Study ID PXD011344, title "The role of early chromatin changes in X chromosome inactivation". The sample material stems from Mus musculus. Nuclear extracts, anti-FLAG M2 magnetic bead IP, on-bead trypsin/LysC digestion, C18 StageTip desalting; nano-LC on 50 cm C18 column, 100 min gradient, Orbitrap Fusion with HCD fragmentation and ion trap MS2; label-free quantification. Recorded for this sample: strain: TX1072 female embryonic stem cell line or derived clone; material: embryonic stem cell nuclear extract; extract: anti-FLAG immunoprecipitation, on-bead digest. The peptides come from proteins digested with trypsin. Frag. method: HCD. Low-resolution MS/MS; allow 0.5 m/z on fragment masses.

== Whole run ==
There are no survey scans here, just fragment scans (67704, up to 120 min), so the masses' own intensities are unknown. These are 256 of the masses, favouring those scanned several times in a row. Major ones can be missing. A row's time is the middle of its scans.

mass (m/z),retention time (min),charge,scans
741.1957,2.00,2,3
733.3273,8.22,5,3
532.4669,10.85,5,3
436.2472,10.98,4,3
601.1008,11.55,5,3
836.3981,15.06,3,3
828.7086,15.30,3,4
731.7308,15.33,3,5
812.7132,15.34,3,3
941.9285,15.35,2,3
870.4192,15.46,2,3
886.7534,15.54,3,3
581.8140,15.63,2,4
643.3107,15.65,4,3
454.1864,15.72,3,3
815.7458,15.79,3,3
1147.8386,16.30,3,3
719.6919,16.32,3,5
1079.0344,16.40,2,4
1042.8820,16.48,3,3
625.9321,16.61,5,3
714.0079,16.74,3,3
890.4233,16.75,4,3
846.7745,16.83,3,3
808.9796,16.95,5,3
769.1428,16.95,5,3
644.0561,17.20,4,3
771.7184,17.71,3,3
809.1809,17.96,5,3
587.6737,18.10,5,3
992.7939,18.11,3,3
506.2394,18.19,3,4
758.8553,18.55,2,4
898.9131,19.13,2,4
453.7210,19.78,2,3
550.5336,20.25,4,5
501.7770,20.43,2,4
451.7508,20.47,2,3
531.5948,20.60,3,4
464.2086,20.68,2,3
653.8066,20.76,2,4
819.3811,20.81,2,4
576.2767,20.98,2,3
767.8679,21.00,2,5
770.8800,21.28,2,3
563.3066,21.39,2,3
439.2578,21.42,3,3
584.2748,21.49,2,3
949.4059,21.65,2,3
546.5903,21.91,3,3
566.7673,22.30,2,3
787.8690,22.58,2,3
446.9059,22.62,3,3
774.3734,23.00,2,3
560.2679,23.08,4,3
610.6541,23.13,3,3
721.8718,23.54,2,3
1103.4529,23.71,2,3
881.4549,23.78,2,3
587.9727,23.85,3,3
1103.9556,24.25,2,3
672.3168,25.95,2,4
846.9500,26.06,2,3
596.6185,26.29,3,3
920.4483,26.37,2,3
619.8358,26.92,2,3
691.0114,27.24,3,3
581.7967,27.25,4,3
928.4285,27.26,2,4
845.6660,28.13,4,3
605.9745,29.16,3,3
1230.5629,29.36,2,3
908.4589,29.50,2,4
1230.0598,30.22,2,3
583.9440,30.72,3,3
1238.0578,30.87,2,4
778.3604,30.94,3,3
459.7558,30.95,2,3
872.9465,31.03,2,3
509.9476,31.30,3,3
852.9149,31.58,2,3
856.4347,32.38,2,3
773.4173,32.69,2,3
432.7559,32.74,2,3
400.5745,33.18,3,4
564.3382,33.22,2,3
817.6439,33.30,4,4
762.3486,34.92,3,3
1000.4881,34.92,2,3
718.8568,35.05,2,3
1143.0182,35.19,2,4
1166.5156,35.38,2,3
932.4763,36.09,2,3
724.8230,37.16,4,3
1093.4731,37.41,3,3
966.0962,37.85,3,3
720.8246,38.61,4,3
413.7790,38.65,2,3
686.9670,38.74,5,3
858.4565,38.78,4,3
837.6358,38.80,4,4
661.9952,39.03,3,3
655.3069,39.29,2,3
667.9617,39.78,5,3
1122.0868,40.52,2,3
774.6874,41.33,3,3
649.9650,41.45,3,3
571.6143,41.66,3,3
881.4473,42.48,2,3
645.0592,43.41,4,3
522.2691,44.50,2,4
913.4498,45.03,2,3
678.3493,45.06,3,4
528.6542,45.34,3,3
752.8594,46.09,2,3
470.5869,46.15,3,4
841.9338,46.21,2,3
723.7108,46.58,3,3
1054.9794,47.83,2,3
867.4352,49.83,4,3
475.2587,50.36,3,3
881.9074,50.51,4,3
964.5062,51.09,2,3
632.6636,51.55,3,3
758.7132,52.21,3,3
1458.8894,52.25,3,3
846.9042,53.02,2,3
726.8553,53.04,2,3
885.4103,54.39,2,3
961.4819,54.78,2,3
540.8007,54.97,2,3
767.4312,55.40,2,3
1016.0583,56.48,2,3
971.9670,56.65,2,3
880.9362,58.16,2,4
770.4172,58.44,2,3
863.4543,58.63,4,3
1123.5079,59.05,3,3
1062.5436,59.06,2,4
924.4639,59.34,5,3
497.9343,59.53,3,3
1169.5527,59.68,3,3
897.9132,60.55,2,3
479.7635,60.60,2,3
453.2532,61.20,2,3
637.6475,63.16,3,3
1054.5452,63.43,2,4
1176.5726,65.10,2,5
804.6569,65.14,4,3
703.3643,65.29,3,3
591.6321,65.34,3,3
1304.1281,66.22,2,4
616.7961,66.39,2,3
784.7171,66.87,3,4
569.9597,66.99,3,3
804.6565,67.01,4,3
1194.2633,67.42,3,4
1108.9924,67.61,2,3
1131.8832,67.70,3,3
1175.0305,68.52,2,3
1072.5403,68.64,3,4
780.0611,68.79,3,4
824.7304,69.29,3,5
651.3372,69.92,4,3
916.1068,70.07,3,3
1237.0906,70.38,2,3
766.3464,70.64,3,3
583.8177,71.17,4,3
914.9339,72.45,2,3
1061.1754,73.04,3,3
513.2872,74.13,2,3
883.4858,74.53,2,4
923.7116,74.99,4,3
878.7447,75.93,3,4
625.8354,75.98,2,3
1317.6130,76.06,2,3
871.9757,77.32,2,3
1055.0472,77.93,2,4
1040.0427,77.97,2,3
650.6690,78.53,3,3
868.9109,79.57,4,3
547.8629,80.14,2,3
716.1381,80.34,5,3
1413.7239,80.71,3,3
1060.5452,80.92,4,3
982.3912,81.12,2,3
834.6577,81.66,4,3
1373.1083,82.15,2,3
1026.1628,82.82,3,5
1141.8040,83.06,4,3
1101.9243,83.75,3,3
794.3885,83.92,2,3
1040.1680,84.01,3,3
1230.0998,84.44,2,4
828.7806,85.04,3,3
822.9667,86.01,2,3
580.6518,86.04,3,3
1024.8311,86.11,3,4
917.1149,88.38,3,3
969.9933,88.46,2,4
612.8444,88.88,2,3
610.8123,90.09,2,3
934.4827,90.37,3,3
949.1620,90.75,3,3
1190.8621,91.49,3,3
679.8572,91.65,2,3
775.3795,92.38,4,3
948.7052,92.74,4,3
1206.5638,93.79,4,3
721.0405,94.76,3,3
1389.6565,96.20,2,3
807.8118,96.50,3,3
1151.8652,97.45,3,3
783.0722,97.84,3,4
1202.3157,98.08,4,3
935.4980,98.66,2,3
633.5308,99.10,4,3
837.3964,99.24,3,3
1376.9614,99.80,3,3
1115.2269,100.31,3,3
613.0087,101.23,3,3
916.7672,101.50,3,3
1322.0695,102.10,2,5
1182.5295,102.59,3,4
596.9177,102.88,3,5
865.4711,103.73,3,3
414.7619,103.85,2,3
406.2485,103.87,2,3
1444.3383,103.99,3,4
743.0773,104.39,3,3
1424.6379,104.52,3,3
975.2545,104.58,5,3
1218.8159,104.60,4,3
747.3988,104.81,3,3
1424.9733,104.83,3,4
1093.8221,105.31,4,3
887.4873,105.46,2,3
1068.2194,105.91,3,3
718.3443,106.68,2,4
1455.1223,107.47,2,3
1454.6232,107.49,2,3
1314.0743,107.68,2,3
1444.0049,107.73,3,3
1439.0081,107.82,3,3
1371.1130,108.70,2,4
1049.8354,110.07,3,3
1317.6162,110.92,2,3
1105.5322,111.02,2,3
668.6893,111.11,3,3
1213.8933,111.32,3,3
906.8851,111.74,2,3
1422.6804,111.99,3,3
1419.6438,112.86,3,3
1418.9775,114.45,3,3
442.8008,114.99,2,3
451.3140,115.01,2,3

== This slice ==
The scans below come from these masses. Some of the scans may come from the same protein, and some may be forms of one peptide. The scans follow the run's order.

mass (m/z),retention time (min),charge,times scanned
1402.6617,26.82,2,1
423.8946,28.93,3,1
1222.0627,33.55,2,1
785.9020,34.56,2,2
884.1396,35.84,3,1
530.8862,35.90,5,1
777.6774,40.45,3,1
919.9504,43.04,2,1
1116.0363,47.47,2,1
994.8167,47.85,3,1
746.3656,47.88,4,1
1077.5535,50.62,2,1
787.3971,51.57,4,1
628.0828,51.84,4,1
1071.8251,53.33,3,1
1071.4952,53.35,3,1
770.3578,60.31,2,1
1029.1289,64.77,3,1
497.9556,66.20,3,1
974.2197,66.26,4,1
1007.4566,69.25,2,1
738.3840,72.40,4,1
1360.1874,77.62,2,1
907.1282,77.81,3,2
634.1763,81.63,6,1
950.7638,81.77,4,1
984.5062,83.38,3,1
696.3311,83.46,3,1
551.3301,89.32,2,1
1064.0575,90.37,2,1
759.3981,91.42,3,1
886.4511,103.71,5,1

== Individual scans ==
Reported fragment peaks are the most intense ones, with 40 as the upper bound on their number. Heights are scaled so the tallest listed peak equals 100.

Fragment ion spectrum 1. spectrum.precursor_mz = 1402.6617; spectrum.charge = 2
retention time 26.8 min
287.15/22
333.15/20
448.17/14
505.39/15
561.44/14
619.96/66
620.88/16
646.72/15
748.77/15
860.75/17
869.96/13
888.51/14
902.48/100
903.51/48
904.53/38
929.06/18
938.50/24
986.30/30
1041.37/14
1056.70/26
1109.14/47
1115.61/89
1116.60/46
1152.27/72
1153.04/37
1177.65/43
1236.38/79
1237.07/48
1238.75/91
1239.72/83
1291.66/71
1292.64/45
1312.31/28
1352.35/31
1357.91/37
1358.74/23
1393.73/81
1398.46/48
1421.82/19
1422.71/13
Best hit: unknown

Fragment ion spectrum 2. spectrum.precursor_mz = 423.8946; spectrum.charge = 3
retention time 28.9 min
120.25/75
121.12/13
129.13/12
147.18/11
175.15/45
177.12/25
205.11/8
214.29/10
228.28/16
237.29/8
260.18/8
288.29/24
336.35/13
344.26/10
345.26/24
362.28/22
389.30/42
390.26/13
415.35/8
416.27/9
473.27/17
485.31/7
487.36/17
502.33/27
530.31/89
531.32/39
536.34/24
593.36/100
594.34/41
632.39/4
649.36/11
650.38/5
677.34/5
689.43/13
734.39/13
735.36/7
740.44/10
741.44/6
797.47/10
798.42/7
Best hit: RTSQGFGFTLR 99%
From: Rho GTPase-activating protein 21 (Arhgap21, Q6DFV3)
Peak labels: y5 (593.36), b5 (530.31), imm(F) (120.25), y1 (175.15), y3 (389.30), y5 isotope (594.34), b5 isotope (531.32), y2 (288.29), b3 (345.26), y4 (536.34), b4 (473.27), y3 isotope (390.26), b7 (734.39), a1 (129.13), y6 (740.44), y7 (797.47), b4++ (237.29), b7 isotope (735.36), y6 isotope (741.44), b6 (677.34)

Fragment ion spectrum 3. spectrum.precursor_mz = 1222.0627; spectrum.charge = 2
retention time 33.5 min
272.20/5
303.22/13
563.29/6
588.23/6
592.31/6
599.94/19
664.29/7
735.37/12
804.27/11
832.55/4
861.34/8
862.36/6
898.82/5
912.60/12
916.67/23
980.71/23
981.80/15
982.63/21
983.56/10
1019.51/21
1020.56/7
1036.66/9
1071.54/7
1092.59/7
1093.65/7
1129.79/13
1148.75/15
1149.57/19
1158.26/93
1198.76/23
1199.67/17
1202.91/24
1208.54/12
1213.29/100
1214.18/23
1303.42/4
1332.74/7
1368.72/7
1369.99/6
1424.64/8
Best hit: KGWSESEQSEEFGGGIATMERK 99%
From: LIM domain and actin-binding protein 1 (Lima1, Q9ERG0)
Peak labels: p-H2O++ (1213.29), y21++ (1158.26), y10 or b9 (1019.51), y2 (303.22), y20++ (1129.79), y6 (735.37), b7 (804.27), y19++ (1036.66), y5 (664.29), b5 (588.23), y4 (563.29)

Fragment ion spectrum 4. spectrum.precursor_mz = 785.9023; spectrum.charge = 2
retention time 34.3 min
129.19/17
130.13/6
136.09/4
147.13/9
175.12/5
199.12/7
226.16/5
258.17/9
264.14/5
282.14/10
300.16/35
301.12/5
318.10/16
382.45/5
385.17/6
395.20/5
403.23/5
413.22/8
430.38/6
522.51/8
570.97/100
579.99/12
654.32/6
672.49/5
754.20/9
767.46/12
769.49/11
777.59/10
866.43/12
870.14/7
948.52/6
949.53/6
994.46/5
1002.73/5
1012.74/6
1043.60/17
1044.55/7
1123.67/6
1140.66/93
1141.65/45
Best hit: ESTLPPEENSLVQK 90%
From: Kinesin-like protein KIF14 (Kif14, L0N7N1)
Peak labels: y10++ (570.97), y10 (1140.66), y10 isotope (1141.65), b3-H2O (300.16), y9 (1043.60), y1-H2O (129.19), b3 (318.10), b8-NH3 (866.43), y2-NH3 (258.17), y1 (147.13), y9++ (522.51), b4-H2O (413.22), b2-H2O (199.12), y9 isotope (1044.55), y10-NH3 (1123.67), a4 (403.23)

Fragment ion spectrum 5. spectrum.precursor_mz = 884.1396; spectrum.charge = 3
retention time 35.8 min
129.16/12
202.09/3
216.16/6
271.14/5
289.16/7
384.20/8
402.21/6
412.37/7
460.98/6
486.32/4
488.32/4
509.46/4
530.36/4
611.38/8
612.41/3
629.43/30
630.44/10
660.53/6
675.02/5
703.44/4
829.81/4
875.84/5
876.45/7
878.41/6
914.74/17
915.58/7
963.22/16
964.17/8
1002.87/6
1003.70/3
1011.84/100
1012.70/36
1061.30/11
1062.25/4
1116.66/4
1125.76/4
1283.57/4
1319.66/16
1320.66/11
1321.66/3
Best hit: SNSLKVPPPPVSKPSFSQHSLASMK 99%
From: Rho GTPase-activating protein 21 (Arhgap21, Q6DFV3)
Peak labels: y19++ (1011.84), b6 (629.43), y17++ (914.74), y12 (1319.66), y18++ (963.22), y1-H2O (129.16), y12 isotope (1320.66), y20++ (1061.30), b6 isotope (630.44), b6-H2O (611.38), b4-H2O (384.20), b8++ (412.37), b3 (289.16), p-H2O+++ (878.41), y12++ (660.53), b9++ (460.98), b4 (402.21), b17++ (875.84), b3-H2O (271.14), y19+++ (675.02), b5 (530.36), b10++ (509.46), b11 (1116.66), b2 (202.09)

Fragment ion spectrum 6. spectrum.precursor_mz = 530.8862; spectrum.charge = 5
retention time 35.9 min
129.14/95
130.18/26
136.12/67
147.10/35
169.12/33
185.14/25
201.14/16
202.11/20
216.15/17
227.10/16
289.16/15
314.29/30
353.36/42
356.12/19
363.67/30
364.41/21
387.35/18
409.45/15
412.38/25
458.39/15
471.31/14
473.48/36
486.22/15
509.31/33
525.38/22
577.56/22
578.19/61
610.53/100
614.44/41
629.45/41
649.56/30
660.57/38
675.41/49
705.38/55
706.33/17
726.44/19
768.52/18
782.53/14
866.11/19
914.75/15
The same neutral mass as scan 5, at another charge and at about the same time. Recurring here: scan 5's b2, b3, b6, b8++, b10++, y12++ and y17++.
Best hit: SNSLKVPPPPVSKPSFSQHSLASMK 90%
From: Rho GTPase-activating protein 21 (Arhgap21, Q6DFV3)
Peak labels: y1-H2O (129.14), b6 (629.45), y12++ (660.57), y1 (147.10), b10++ (509.31), b7++ (363.67), b8++ (412.38), b2-NH3 (185.14), b2 (202.11), y16++ (866.11), b7 (726.44), y7++ (387.35), b3 (289.16), y17++ (914.75)

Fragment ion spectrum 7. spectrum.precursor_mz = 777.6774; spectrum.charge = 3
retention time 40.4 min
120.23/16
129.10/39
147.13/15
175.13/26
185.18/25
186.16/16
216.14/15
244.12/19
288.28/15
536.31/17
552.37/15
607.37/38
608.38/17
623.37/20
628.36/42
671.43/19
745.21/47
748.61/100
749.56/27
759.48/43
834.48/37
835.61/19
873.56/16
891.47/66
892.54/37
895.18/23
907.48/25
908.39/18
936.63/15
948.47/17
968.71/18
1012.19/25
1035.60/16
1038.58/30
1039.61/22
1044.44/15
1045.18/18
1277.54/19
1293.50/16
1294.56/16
Best hit: KGW[Oxidation]SESEQSEEFGGGIATMER 35%
From: LIM domain and actin-binding protein 1 (Lima1, Q9ERG0), if the peptide is right
Peak labels: y9 (891.47), y7-H2O (759.48), y5 (607.37), y8 (834.48), y9 isotope (892.54), y10 (1038.58), y1 (175.13), y10 isotope (1039.61), y8 isotope (835.61), b8 (948.47), y4 (536.31), y5 isotope (608.38), imm(F) (120.23), y9-H2O (873.56), b9 (1035.60), b11 isotope (1294.56), b11 (1293.50)

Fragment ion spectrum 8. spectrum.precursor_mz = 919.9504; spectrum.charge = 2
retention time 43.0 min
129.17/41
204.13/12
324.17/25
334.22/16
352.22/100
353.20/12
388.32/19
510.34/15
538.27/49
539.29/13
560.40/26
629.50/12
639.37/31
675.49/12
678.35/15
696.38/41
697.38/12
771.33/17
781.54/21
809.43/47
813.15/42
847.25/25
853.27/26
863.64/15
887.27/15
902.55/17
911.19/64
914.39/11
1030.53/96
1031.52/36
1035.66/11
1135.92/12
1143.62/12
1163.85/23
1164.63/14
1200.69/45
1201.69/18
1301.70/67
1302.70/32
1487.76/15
Best hit: [Acetyl]-ATHWTGLPEEDGDKLK 99%
From: Rho GTPase-activating protein 21 (Arhgap21, Q6DFV3)
Peak labels: b3 (352.22), y9 (1030.53), y12 (1301.70), p-H2O++ (911.19), b4 (538.27), b7 (809.43), y11 (1200.69), y14++ (813.15), b6 (696.38), y1-H2O (129.17), y9 isotope (1031.52), y12 isotope (1302.70), b5 (639.37), y5 (560.40), a3 (324.17), a7 or b14-H2O++ (781.54), y3 (388.32), y11 isotope (1201.69), b3-H2O (334.22), b6-H2O (678.35), y13 (1487.76), y15++ (863.64), a4 (510.34), b4 isotope (539.29), b6 isotope (697.38), y10 (1143.62), y6 (675.49), b3 isotope (353.20), b9 (1035.66)

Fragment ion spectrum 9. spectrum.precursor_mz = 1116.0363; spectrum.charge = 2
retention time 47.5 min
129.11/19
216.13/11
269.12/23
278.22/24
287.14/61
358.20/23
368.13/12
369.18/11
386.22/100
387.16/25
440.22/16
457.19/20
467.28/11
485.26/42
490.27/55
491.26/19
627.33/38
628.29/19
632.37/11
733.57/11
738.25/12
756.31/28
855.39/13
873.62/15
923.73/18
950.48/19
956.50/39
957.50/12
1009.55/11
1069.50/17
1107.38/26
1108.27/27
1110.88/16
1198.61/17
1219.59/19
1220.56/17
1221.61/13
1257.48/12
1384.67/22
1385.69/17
Best hit: ASQVVFTNGEEITVEHPDMK 99%
From: Kinesin-like protein KIF14 (Kif14, L0N7N1)
Peak labels: b4 (386.22), b3 (287.14), y4 (490.27), b5 (485.26), y8 (956.50), y5 (627.33), y6 (756.31), p-H2O++ (1107.38), b4 isotope (387.16), y2 (278.22), a4 (358.20), b3-H2O (269.12), y12 (1384.67), y5 isotope (628.29), y1-H2O (129.11), y4 isotope (491.26), y16++ (923.73), y9 (1069.50), y10 (1198.61), y12 isotope (1385.69), y7 (855.39), y6-H2O (738.25), y8 isotope (957.50), b4-H2O (368.13), b6 (632.37), b5-H2O (467.28), b7 (733.57)

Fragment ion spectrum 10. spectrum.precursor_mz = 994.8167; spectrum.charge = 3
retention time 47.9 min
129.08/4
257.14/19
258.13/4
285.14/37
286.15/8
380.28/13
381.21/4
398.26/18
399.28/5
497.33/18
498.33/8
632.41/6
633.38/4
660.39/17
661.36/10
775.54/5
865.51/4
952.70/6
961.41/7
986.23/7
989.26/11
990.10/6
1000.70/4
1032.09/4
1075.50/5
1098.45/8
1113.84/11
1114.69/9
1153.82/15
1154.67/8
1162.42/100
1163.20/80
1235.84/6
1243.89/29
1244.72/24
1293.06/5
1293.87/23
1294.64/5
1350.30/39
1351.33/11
Best hit: HFIVYPPESAIQFSYKDEENGNRGGK 90%
From: Rho GTPase-activating protein 21 (Arhgap21, Q6DFV3)
Peak labels: y21++ (1162.42), b2 (285.14), y22++ (1243.89), a2 (257.14), b4 (497.33), b3 (398.26), b5 (660.39), b3-H2O (380.28), p-H2O+++ (989.26), y20++ (1113.84), b5 isotope (661.36), b4 isotope (498.33), y23++ (1293.06), y10 (1075.50), y1-H2O (129.08), y18++ (1000.70), b3-H2O isotope (381.21)

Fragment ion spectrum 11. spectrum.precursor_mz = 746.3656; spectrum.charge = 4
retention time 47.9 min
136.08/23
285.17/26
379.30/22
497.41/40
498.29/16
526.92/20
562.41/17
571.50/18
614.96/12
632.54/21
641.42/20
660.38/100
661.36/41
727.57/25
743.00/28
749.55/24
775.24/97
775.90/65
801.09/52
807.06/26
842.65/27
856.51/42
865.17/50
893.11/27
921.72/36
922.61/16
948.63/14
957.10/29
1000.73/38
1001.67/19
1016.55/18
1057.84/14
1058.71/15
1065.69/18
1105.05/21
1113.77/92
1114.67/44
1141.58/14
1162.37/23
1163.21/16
The same neutral mass as scan 10, in a different charge state and at about the same time. The peaks in common include scan 10's b2, b4, b5, y18++, y20++ and y21++.
Best hit: HFIVYPPESAIQFSYKDEENGNRGGK 90%
From: Rho GTPase-activating protein 21 (Arhgap21, Q6DFV3)
Peak labels: b5 (660.38), y21+++ (775.24), y20++ (1113.77), y14++ (801.09), y15++ (865.17), b5 isotope (661.36), b4 (497.41), y18++ (1000.73), y16++ (921.72), y17++ (957.10), y20+++ (743.00), b2 (285.17), y13++ (727.57), y21++ (1162.37), imm(Y) (136.08), b6++ (379.30), b4 isotope (498.29), b10 (1141.58), y16+++ (614.96)

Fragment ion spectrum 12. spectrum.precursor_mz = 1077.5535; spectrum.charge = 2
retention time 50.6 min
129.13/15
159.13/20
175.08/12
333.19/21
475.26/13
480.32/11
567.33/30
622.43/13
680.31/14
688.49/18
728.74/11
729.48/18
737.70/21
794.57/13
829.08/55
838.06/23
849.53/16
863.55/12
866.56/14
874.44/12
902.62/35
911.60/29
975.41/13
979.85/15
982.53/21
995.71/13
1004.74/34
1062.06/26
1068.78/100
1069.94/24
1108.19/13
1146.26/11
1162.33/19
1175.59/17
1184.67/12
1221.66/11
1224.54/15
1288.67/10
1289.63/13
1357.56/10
Best hit: HTLGGHRDATEISVLSFWK 99%
From: Rho GTPase-activating protein 21 (Arhgap21, Q6DFV3)
Peak labels: p-H2O++ (1068.78), b16-H2O++ (829.08), b18++ (1004.74), y4 (567.33), b17++ (911.60), b16++ (838.06), y2 (333.19), imm(W) (159.13), b13++ (688.49), b11 (1175.59), y7-NH3 (849.53), y1-H2O (129.13), y7 (866.56), y5 (680.31), b15++ (794.57), b8 (874.44), y3 (480.32), b12 (1288.67)

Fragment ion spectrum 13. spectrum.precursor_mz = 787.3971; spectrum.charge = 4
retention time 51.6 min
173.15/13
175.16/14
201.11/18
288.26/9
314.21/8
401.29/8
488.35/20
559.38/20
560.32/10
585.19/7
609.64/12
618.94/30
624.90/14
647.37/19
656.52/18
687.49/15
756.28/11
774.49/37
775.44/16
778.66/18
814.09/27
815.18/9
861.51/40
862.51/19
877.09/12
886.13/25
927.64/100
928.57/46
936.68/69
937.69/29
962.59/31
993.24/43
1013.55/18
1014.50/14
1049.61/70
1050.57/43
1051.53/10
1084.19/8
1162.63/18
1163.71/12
Best hit: SLLTQKPHCEETGSDSGTLLSTSSQASLLR 99%
From: Rho GTPase-activating protein 21 (Arhgap21, Q6DFV3)
Peak labels: b18-H2O++ (927.64), y10 (1049.61), b18++ (936.68), b19++ (993.24), y10 isotope (1050.57), y8 (861.51), y7 (774.49), y9 (962.59), b15++ (814.09), b17++ (886.13), y5 (559.38), y4 (488.35), y8 isotope (862.51), y11 (1162.63), b2 (201.11), y7 isotope (775.44), y6 (687.49), b18+++ or b11-H2O++ (624.90), y1 (175.16), a2 (173.15), y11 isotope (1163.71), b17-H2O++ (877.09), y5 isotope (560.32), y2 (288.26), y3 (401.29), b3 (314.21), b21-H2O++ (1084.19)

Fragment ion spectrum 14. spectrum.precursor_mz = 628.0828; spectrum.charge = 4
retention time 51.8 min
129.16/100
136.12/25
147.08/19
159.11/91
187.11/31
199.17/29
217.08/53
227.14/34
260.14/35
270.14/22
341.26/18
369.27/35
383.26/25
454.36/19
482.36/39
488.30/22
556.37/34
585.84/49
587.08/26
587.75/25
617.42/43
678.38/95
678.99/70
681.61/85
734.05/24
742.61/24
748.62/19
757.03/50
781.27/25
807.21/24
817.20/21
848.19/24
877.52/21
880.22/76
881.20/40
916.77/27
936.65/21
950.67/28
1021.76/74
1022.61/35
Best hit: KLPEPLFTNDKYADFIEANRK 90%
From: Rho GTPase-activating protein 21 (Arhgap21, Q6DFV3)
Peak labels: y1-H2O (129.16), y17+++ (681.61), y17++ (1021.76), y19+++ (757.03), y5 (617.42), y15++ (916.77), imm(Y) (136.12), y4 (488.30), b14++ (817.20), y7 (877.52), y1 (147.08)

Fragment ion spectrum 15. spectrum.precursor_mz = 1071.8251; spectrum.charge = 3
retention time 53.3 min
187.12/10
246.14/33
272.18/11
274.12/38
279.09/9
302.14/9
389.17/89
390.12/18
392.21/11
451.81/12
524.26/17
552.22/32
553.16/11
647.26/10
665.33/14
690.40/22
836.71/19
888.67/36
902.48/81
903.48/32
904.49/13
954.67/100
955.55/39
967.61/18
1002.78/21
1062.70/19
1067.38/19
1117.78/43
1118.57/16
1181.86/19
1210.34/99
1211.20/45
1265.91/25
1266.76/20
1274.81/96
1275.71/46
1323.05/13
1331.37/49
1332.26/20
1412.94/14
Best hit: SWDYIEGQTEATATVNSESQIPDSNGERK picked at isotope +1 55%; else SWDYIEGQTEATATVNSESQ[Deamidated]IPDSNGERK 15%; else SWDYIEGQTEATATVN[Deamidated]SESQIPDSNGERK 15%
From: Rho GTPase-activating protein 21 (Arhgap21, Q6DFV3)
Peak labels for the first candidate: y23++ (1210.34), y24++ (1274.81), b3 (389.17), y8 (902.48), y25++ (1331.37), y21++ (1117.78), b2 (274.12), a2 (246.14), b4 (552.22), y8 isotope (903.48), y6 (690.40), y19++ (1002.78), y22++ (1181.86), y20++ (1067.38), b3 isotope (390.12), a4 (524.26), b5 (665.33), y26++ (1412.94), y8++ (451.81), b4 isotope (553.16), b5-H2O (647.26), y5++ (302.14)

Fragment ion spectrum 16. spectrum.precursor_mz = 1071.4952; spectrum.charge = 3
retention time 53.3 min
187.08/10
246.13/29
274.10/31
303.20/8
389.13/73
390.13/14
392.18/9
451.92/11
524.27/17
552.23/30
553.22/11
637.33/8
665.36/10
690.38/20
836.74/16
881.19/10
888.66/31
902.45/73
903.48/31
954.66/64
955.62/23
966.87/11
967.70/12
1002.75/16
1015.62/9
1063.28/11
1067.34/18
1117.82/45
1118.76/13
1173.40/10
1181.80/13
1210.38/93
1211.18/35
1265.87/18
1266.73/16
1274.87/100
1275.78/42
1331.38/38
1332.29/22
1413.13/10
Best hit: SWDYIEGQTEATATVNSESQIPDSNGERK 99%
From: Rho GTPase-activating protein 21 (Arhgap21, Q6DFV3)
Peak labels: y24++ (1274.87), y23++ (1210.38), b3 (389.13), y8 (902.45), y21++ (1117.82), y25++ (1331.38), y8 isotope (903.48), b2 (274.10), b4 (552.23), a2 (246.13), y6 (690.38), y20++ (1067.34), a4 (524.27), y19++ (1002.75), b3 isotope (390.13), y22++ (1181.80), y18++ (966.87), y8++ (451.92), b4 isotope (553.22), y16++ (881.19), b5 (665.36), y26++ (1413.13), y9 (1015.62), a5 (637.33), y2 (303.20)

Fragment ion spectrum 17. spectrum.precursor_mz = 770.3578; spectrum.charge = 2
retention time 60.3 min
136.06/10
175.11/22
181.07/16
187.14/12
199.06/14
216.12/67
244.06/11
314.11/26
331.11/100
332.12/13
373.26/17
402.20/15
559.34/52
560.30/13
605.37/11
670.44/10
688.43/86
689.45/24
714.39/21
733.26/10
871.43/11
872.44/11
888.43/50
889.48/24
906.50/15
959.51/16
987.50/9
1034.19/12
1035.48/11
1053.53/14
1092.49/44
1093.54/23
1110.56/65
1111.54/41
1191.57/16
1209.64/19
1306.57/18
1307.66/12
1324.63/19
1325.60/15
Best hit: SQDVGFW[Dioxidation]EGEVVR 90%
From: LIM domain and actin-binding protein 1 (Lima1, Q9ERG0)
Peak labels: b3 (331.11), y6 (688.43), b2 (216.12), y9 (1110.56), y5 (559.34), y7-H2O (888.43), y9-H2O (1092.49), y9 isotope (1111.54), b3-NH3 (314.11), y7-H2O isotope (889.48), y6 isotope (689.45), y1 (175.11), y10 (1209.64), y11 (1324.63), y11-H2O (1306.57), y3 (373.26), y10-H2O (1191.57), y7 (906.50), a4 (402.20), y11 isotope (1325.60), b2-NH3 (199.06), y8 (1053.53), y5 isotope (560.30), y11-H2O isotope (1307.66), y10++ (605.37), y8-H2O (1035.48), y6-H2O (670.44)

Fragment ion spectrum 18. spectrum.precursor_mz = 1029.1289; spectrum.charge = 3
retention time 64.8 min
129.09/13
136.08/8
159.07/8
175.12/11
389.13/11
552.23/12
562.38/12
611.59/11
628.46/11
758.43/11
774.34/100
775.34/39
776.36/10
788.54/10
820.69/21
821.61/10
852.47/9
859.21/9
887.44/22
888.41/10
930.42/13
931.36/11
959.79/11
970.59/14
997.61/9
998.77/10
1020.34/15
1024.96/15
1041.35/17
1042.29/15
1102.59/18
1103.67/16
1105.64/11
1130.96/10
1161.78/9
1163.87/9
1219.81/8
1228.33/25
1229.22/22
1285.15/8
Best hit: SWDYIEGQTEATATVNSESQIPDSNGER picked at isotope +1 90%
From: Rho GTPase-activating protein 21 (Arhgap21, Q6DFV3)
Peak labels: y7 (774.34), y7 isotope (775.34), y8 (887.44), y10 (1102.59), y10 isotope (1103.67), y5 (562.38), b4 (552.23), b3 (389.13), y1 (175.12), y8 isotope (888.41), y16++ (852.47), imm(Y) (136.08), imm(W) (159.07)

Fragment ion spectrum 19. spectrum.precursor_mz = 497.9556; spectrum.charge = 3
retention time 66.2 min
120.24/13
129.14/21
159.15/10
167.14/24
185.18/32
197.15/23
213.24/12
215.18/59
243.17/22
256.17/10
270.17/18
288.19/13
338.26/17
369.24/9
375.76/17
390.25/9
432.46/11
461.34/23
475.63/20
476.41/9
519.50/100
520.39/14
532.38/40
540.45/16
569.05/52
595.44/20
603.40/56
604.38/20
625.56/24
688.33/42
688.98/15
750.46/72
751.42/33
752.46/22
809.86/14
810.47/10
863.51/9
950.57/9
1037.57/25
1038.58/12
Best hit: ELLVSSIFAAASRK 99%
From: Rho GTPase-activating protein 21 (Arhgap21, Q6DFV3)
Peak labels: y10++ (519.50), y7 (750.46), a2 (215.18), y6 (603.40), y11++ (569.05), y5 (532.38), y7 isotope (751.42), y10 (1037.57), y12++ (625.56), y4 (461.34), b2 (243.17), y1-H2O (129.14), y6 isotope (604.38), y9++ (475.63), b12++ (595.44), b3-H2O (338.26), y7++ (375.76), imm(F) (120.24), y10 isotope (1038.58), y8++ (432.46), y3 (390.25), y9 (950.57), y8 (863.51)

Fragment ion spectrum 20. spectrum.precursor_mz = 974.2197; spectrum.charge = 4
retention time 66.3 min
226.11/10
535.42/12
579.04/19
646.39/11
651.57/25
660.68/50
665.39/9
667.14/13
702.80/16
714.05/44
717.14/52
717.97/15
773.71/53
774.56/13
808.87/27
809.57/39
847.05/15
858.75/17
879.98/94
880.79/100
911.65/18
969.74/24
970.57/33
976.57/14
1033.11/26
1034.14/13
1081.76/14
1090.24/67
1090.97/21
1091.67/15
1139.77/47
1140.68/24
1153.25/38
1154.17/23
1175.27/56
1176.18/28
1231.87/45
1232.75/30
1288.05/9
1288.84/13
Best hit: [Gln->pyro-Glu]-QTPQPLRHQSYILAVNDQETGSDTTCWLPNDARR 90%
From: Rho GTPase-activating protein 21 (Arhgap21, Q6DFV3)
Peak labels: y19++ (1090.24), y21++ (1175.27), b13++ (773.71), b12++ (717.14), b11++ (660.68), y20++ (1139.77), y22++ (1231.87), y30+++ (1153.25), b14++ (808.87), y18++ (1033.11), p-H2O++++ (969.74), b10++ (579.04), y16++ (911.65), b15++ (858.75), y15++ (847.05), y11++ (667.14), b9++ or b5 (535.42), y23++ (1288.05)

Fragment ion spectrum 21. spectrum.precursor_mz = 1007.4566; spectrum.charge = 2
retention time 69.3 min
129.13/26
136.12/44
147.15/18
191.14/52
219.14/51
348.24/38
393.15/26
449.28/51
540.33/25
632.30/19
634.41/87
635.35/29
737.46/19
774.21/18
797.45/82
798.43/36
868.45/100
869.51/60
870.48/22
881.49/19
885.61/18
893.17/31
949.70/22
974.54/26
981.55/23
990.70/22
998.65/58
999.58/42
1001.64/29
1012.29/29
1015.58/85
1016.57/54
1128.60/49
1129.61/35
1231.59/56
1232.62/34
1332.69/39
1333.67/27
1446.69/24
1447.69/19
Best hit: AFEGYNTCLFAYGQTGSGK 99%
From: Kinesin-like protein KIF14 (Kif14, L0N7N1)
Peak labels: y9 (868.45), y7 (634.41), y10 (1015.58), y8 (797.45), y9 isotope (869.51), p-H2O++ (998.65), y12 (1231.59), y10 isotope (1016.57), a2 (191.14), y5 (449.28), b2 (219.14), y11 (1128.60), imm(Y) (136.12), y13 (1332.69), y4 or b3 (348.24), y8 isotope (798.43), y11 isotope (1129.61), y12 isotope (1232.62), y7 isotope (635.35), y13 isotope (1333.67), y1-H2O (129.13), a5 (540.33), y14 (1446.69), b9-H2O (981.55), y14 isotope (1447.69), y1 (147.15)

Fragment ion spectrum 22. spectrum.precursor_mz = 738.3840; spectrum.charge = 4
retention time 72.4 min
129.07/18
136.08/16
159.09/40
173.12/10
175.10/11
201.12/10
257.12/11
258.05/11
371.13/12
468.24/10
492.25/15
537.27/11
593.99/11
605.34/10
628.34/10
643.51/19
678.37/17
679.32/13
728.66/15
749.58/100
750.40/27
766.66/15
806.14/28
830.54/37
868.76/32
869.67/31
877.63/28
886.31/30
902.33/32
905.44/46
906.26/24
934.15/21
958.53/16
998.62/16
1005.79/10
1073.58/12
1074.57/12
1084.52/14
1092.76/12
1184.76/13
Best hit: NGDINLQEAEIQQPDVLDNKESVILR 90%
From: Rho GTPase-activating protein 21 (Arhgap21, Q6DFV3)
Peak labels: y13++ (749.58), y15-H2O++ (868.76), y15++ (877.63), y16++ (934.15), y11++ (643.51), y17++ (998.62), y8 (958.53), b10 (1084.52), y9 (1073.58), y10++ (593.99), y1 (175.10)

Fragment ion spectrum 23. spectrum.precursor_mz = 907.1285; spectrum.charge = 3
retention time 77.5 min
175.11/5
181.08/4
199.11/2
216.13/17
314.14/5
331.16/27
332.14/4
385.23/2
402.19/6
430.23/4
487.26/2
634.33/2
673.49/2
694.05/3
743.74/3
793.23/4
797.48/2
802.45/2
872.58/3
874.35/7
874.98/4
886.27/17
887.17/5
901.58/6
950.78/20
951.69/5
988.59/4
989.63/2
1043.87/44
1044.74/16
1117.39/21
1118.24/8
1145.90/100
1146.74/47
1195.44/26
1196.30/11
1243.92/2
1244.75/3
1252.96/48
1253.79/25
Against scan 17, this peptide measures about 1179.66 Da heavier. Shared peaks include scan 17's b2, b3 and y1. Shifted by that mass, divided by the ion's charge: that scan's y10++ to 1195.44 (y20++ here).
Best hit: SQDVGFWEGEVVRELSVEEQIKR 99%
From: LIM domain and actin-binding protein 1 (Lima1, Q9ERG0)
Peak labels: y19++ (1145.90), y21++ (1252.96), y17++ (1043.87), b3 (331.16), y20++ (1195.44), y18++ or b10-H2O (1117.39), y16++ or b17-H2O++ (950.78), y15++ (886.27), b2 (216.13), y7 (901.58), b3-NH3 (314.14), y1 (175.11), b4 (430.23), y13++ (793.23), y8 (988.59), y11++ (694.05), y12++ (743.74), y6 (802.45), b5 (487.26), b2-NH3 (199.11), b6 (634.33), y8 isotope (989.63), y5 (673.49)

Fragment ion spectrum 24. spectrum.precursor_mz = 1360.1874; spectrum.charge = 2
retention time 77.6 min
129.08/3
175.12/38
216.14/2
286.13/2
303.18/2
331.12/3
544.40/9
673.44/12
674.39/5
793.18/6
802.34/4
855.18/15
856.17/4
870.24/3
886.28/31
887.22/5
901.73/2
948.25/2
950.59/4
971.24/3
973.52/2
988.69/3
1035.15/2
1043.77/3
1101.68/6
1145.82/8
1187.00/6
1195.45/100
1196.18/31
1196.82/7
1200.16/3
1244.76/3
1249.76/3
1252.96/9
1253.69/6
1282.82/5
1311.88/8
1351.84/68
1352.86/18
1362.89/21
The same neutral mass as scan 23, in a different charge state and at about the same time. The peaks in common include scan 23's y5, y8, y13++, y15++, y17++, y19++, y20++ and y21++.
Best hit: SQDVGFWEGEVVRELSVEEQIKR 99%
From: LIM domain and actin-binding protein 1 (Lima1, Q9ERG0)
Peak labels: y20++ (1195.45), y1 (175.12), y15++ (886.28), y5 (673.44), y21++ (1252.96), y4 (544.40), y19++ (1145.82), y9 (1101.68), y13++ (793.18), y5 isotope (674.39), b7-H2O (802.34), y8 (988.69), y17++ (1043.77), b3 (331.12), y2-NH3 (286.13), b2 (216.14)

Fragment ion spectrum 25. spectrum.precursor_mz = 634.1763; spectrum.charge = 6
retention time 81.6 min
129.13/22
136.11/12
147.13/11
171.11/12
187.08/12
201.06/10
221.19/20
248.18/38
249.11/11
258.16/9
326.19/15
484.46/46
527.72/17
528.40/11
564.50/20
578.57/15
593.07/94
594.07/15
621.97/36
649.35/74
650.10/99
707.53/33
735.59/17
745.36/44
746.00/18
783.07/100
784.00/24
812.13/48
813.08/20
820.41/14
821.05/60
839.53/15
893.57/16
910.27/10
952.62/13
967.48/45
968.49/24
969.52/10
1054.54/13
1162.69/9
Best hit: IRGTSYQSPHGIPIDLLDRLLIVSTSPYSEKDTK 90%
From: RuvB-like 2 (Ruvbl2, Q9WTM5)
Peak labels: b21+++ (783.07), b11++ (593.07), b12++ (649.35), b15++ (812.13), y8++ (484.46), y8 (967.48), b20+++ (745.36), y2 (248.18), y11++ (621.97), y6 (707.53), y8 isotope (968.49), y1-H2O (129.13), b10++ (564.50), y9++ (527.72), b8 (893.57), y10++ (578.57), y9 (1054.54), imm(Y) (136.11), y1 (147.13), b5++ (258.16)

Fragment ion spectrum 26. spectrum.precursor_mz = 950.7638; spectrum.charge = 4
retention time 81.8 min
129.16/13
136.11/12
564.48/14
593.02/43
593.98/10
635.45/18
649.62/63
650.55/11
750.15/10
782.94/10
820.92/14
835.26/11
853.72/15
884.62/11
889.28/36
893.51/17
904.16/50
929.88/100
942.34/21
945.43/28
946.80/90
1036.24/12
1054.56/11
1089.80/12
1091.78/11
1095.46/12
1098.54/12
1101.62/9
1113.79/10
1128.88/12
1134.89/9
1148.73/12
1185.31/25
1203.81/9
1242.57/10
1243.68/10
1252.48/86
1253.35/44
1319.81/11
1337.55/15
Same neutral mass as scan 25, in a different charge state and at about the same time. Shared peaks include that scan's b8, b10++, b11++, b12++, b21+++ and y9.
Best hit: IRGTSYQSPHGIPIDLLDRLLIVSTSPYSEKDTK 90%
From: RuvB-like 2 (Ruvbl2, Q9WTM5)
Peak labels: y22++ (1252.48), b12++ (649.62), b11++ (593.02), b26+++ (945.43), b32+++ (1185.31), b8 (893.51), y24++ (1337.55), b23+++ (853.72), b10++ (564.48), y1-H2O (129.16), imm(Y) (136.11), y19++ (1089.80), y9 (1054.56), y22+++ (835.26), y22-NH3++ or y22-H2O++ (1243.68), b21+++ (782.94), y11 (1242.57), y21++ (1203.81)

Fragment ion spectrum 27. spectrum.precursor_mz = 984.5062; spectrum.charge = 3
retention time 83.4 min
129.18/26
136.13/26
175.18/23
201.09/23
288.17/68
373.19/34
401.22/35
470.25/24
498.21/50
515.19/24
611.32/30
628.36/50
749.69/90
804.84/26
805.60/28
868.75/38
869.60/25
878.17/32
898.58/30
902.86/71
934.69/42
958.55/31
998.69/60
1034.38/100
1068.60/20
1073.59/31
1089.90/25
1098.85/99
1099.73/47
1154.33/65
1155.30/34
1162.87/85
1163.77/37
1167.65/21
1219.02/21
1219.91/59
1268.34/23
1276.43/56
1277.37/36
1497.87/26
Compared with scan 22, the neutral mass is about 0.99 Da heavier. The peaks in common include scan 22's y1, y8, y9, y13++ and y17++.
Best hit: N[Deamidated]GDINLQEAEIQQPDVLDNKESVILR 80%; else NGDIN[Deamidated]LQEAEIQQPDVLDNKESVILR 5%
From: Rho GTPase-activating protein 21 (Arhgap21, Q6DFV3)
Peak labels for the first candidate: y18++ (1034.38), y19++ (1098.85), y13++ (749.69), y20++ (1162.87), y2 or b3 (288.17), y17++ (998.69), y22++ or b23++ (1276.43), b5-NH3 (498.21), b6 (628.36), y3 or b4 (401.22), y8 (958.55), y9 (1073.59), b6-NH3 (611.32), y14-H2O++ or y14-NH3++ (804.84), y13 (1497.87), y19-H2O++ or y19-NH3++ (1089.90), b5 (515.19), y1 (175.18), y3++ or b4++ (201.09), y21++ (1219.02), b10-NH3 (1068.60)

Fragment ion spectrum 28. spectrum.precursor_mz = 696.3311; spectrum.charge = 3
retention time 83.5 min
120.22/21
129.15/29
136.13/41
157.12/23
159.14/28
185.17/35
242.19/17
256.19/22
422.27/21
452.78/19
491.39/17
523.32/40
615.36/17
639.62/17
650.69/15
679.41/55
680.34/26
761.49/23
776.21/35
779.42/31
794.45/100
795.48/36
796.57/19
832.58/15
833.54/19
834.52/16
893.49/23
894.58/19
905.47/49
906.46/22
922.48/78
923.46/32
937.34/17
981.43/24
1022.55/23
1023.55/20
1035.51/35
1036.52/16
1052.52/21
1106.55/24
Best hit: VSSTQEFMAALQDGVTSGMK 90%
From: Kinesin-like protein KIF14 (Kif14, L0N7N1)
Peak labels: y8 (794.45), y9 (922.48), y7 (679.41), b18++ (905.47), y5 (523.32), y8 isotope (795.48), y10 (1035.51), y9 isotope (923.46), b7 (779.42), y1-H2O (129.15), a2 (159.14), y7 isotope (680.34), b9 (981.43), y11 (1106.55), b7-H2O (761.49), b8-NH3 (893.49), b3-H2O (256.19), y4 (422.27), imm(F) (120.22), b10 (1052.52), b16++ (833.54), b9++ (491.39), b6-NH3 (615.36), y10 isotope (1036.52)

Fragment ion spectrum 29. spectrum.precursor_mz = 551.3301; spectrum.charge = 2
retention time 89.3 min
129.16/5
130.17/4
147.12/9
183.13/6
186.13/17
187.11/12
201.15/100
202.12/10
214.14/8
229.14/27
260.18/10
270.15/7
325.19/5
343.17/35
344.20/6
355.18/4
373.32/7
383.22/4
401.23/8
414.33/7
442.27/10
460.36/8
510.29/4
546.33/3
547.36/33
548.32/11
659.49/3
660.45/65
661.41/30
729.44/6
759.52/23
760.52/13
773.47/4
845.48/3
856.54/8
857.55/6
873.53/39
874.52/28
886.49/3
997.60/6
Best hit: DLNVISSLLK 99%
From: Rho GTPase-activating protein 21 (Arhgap21, Q6DFV3) (or a close relative)
Peak labels: a2 (201.15), y6 (660.45), y8 (873.53), b3 (343.17), y5 (547.36), y6 isotope (661.41), y8 isotope (874.52), b2 (229.14), y7 (759.52), y7 isotope (760.52), y5 isotope (548.32), y2 (260.18), b4 (442.27), y1 (147.12), y4 (460.36), y8-NH3 (856.54), a4 (414.33), y3 (373.32), b7 (729.44), y1-H2O (129.16), b3-H2O (325.19)

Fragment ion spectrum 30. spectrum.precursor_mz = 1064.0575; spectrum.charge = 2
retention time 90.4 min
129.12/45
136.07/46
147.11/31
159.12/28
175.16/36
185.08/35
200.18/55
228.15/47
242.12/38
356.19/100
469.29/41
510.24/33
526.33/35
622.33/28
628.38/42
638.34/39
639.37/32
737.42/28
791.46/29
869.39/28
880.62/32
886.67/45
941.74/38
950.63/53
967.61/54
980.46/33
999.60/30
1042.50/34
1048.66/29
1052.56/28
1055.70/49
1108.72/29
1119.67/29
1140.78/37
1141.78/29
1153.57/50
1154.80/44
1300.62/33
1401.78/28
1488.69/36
Best hit: NLQLGISTFWSLEKFESK 99%
From: Kinesin-like protein KIF14 (Kif14, L0N7N1)
Peak labels: b3 (356.19), a2 (200.18), y8 (967.61), y16++ (950.63), y9 (1153.57), b2 (228.15), y15++ (886.67), y1-H2O (129.12), b4 (469.29), y5 (638.34), y12 (1488.69), b5 (526.33), y4 (510.24), y10 (1300.62), y7 (880.62), y1 (147.11), y11 (1401.78), imm(W) (159.12), b6-NH3 (622.33)

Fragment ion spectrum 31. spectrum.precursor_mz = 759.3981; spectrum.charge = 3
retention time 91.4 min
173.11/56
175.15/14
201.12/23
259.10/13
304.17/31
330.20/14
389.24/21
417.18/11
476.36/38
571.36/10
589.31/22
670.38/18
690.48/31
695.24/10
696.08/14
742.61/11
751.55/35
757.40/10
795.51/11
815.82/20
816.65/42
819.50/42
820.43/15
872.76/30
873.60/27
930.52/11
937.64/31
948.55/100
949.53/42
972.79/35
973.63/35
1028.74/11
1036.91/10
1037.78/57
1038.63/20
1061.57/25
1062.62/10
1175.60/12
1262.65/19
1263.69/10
Best hit: TAMIATVSPAASNIEETLSTLR 99%
From: Kinesin-like protein KIF14 (Kif14, L0N7N1)
Peak labels: y8 (948.55), b2 (173.11), y8 isotope (949.53), y7 (819.50), y4 (476.36), y14++ (751.55), b3 (304.17), y6 (690.48), y9 (1061.57), b6 or y5 (589.31), y3 (389.24), y11 (1262.65), b7-H2O (670.38), y7 isotope (820.43), y1 (175.15), y10 (1175.60), b4 (417.18), y18++ or y8-H2O (930.52), y14-H2O++ (742.61), b8-H2O (757.40), y11 isotope (1263.69), b6-H2O or y5-H2O (571.36), y9 isotope (1062.62)

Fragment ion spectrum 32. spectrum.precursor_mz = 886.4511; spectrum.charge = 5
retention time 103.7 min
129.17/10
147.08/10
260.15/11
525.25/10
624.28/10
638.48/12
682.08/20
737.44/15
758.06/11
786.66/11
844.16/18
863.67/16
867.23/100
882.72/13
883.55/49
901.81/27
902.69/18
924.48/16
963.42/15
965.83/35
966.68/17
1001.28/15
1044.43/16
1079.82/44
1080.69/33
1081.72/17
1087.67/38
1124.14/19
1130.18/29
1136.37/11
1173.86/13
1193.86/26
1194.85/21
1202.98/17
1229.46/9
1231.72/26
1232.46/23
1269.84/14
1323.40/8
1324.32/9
Best hit: VPGNNAAISSMQEELNKGMADIDIQDDKWRDLNVISSLLK 90%
From: Rho GTPase-activating protein 21 (Arhgap21, Q6DFV3)
Peak labels: b21++ or y18++ (1079.82), y16++ (965.83), y15++ (901.81), y20++ or b23++ (1193.86), y14++ (844.16), y22+++ (863.67), y25+++ (963.42), b8 (737.44), y2 (260.15), b22++ or y19++ (1136.37), y13++ (786.66), y1-H2O (129.17), b7 (624.28), a6 (525.25), y1 (147.08), y21++ (1229.46), y23++ (1323.40)

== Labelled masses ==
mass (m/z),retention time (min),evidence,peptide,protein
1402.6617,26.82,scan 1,no label,-
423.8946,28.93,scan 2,RTSQGFGFTLR,Arhgap21
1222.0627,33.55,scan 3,KGWSESEQSEEFGGGIATMERK,Lima1
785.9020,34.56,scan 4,ESTLPPEENSLVQK,Kif14
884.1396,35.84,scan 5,SNSLKVPPPPVSKPSFSQHSLASMK,Arhgap21
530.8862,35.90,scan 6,SNSLKVPPPPVSKPSFSQHSLASMK,Arhgap21
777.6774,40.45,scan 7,KGW[Oxidation]SESEQSEEFGGGIATMER (only a guess),"Lima1, if the peptide is right"
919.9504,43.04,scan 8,[Acetyl]-ATHWTGLPEEDGDKLK,Arhgap21
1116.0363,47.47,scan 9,ASQVVFTNGEEITVEHPDMK,Kif14
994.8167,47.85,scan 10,HFIVYPPESAIQFSYKDEENGNRGGK,Arhgap21
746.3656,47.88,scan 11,HFIVYPPESAIQFSYKDEENGNRGGK,Arhgap21
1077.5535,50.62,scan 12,HTLGGHRDATEISVLSFWK,Arhgap21
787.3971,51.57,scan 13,SLLTQKPHCEETGSDSGTLLSTSSQASLLR,Arhgap21
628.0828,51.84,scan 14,KLPEPLFTNDKYADFIEANRK,Arhgap21
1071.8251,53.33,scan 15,SWDYIEGQTEATATVNSESQIPDSNGERK picked at isotope +1 (modification uncertain),Arhgap21
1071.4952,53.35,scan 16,SWDYIEGQTEATATVNSESQIPDSNGERK,Arhgap21
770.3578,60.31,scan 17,SQDVGFW[Dioxidation]EGEVVR,Lima1
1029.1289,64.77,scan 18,SWDYIEGQTEATATVNSESQIPDSNGER picked at isotope +1,Arhgap21
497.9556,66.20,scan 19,ELLVSSIFAAASRK,Arhgap21
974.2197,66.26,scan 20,[Gln->pyro-Glu]-QTPQPLRHQSYILAVNDQETGSDTTCWLPNDARR,Arhgap21
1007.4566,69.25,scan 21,AFEGYNTCLFAYGQTGSGK,Kif14
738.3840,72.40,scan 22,NGDINLQEAEIQQPDVLDNKESVILR,Arhgap21
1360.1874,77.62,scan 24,SQDVGFWEGEVVRELSVEEQIKR,Lima1
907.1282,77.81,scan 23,SQDVGFWEGEVVRELSVEEQIKR,Lima1
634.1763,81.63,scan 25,IRGTSYQSPHGIPIDLLDRLLIVSTSPYSEKDTK,Ruvbl2
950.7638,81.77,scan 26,IRGTSYQSPHGIPIDLLDRLLIVSTSPYSEKDTK,Ruvbl2
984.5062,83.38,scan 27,N[Deamidated]GDINLQEAEIQQPDVLDNKESVILR (site uncertain),Arhgap21
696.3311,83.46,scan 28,VSSTQEFMAALQDGVTSGMK,Kif14
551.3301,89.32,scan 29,DLNVISSLLK,Arhgap21 (or a close relative)
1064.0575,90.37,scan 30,NLQLGISTFWSLEKFESK,Kif14
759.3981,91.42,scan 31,TAMIATVSPAASNIEETLSTLR,Kif14
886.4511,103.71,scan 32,VPGNNAAISSMQEELNKGMADIDIQDDKWRDLNVISSLLK,Arhgap21

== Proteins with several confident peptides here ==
- Scans 2, 5, 6, 8, 10, 11, 12, 13, 14, 15, 16, 18, 19, 20, 22, 27, 29 and 32: 14 peptides of Rho GTPase-activating protein 21 (Arhgap21, Q6DFV3). These scans cover residues 3-18, 61-97, 490-518, 617-641, 707-732, 740-773, 1179-1218, 1223-1243, 1401-1414, 1518-1547 and 1789-1807 of its 1945 residues. 1 of the peptides could also come from a close relative.
- Scans 3, 17, 23 and 24: 3 peptides of LIM domain and actin-binding protein 1 (Lima1, Q9ERG0). These scans cover residues 612-633 and 720-742 of its 753 residues. Scan 7 may belong here too.
- Scans 4, 9, 21, 28, 30 and 31: 6 peptides of Kinesin-like protein KIF14 (Kif14, L0N7N1). These scans cover residues 366-379, 412-431, 470-488, 707-728, 1165-1182 and 1438-1457 of its 1674 residues.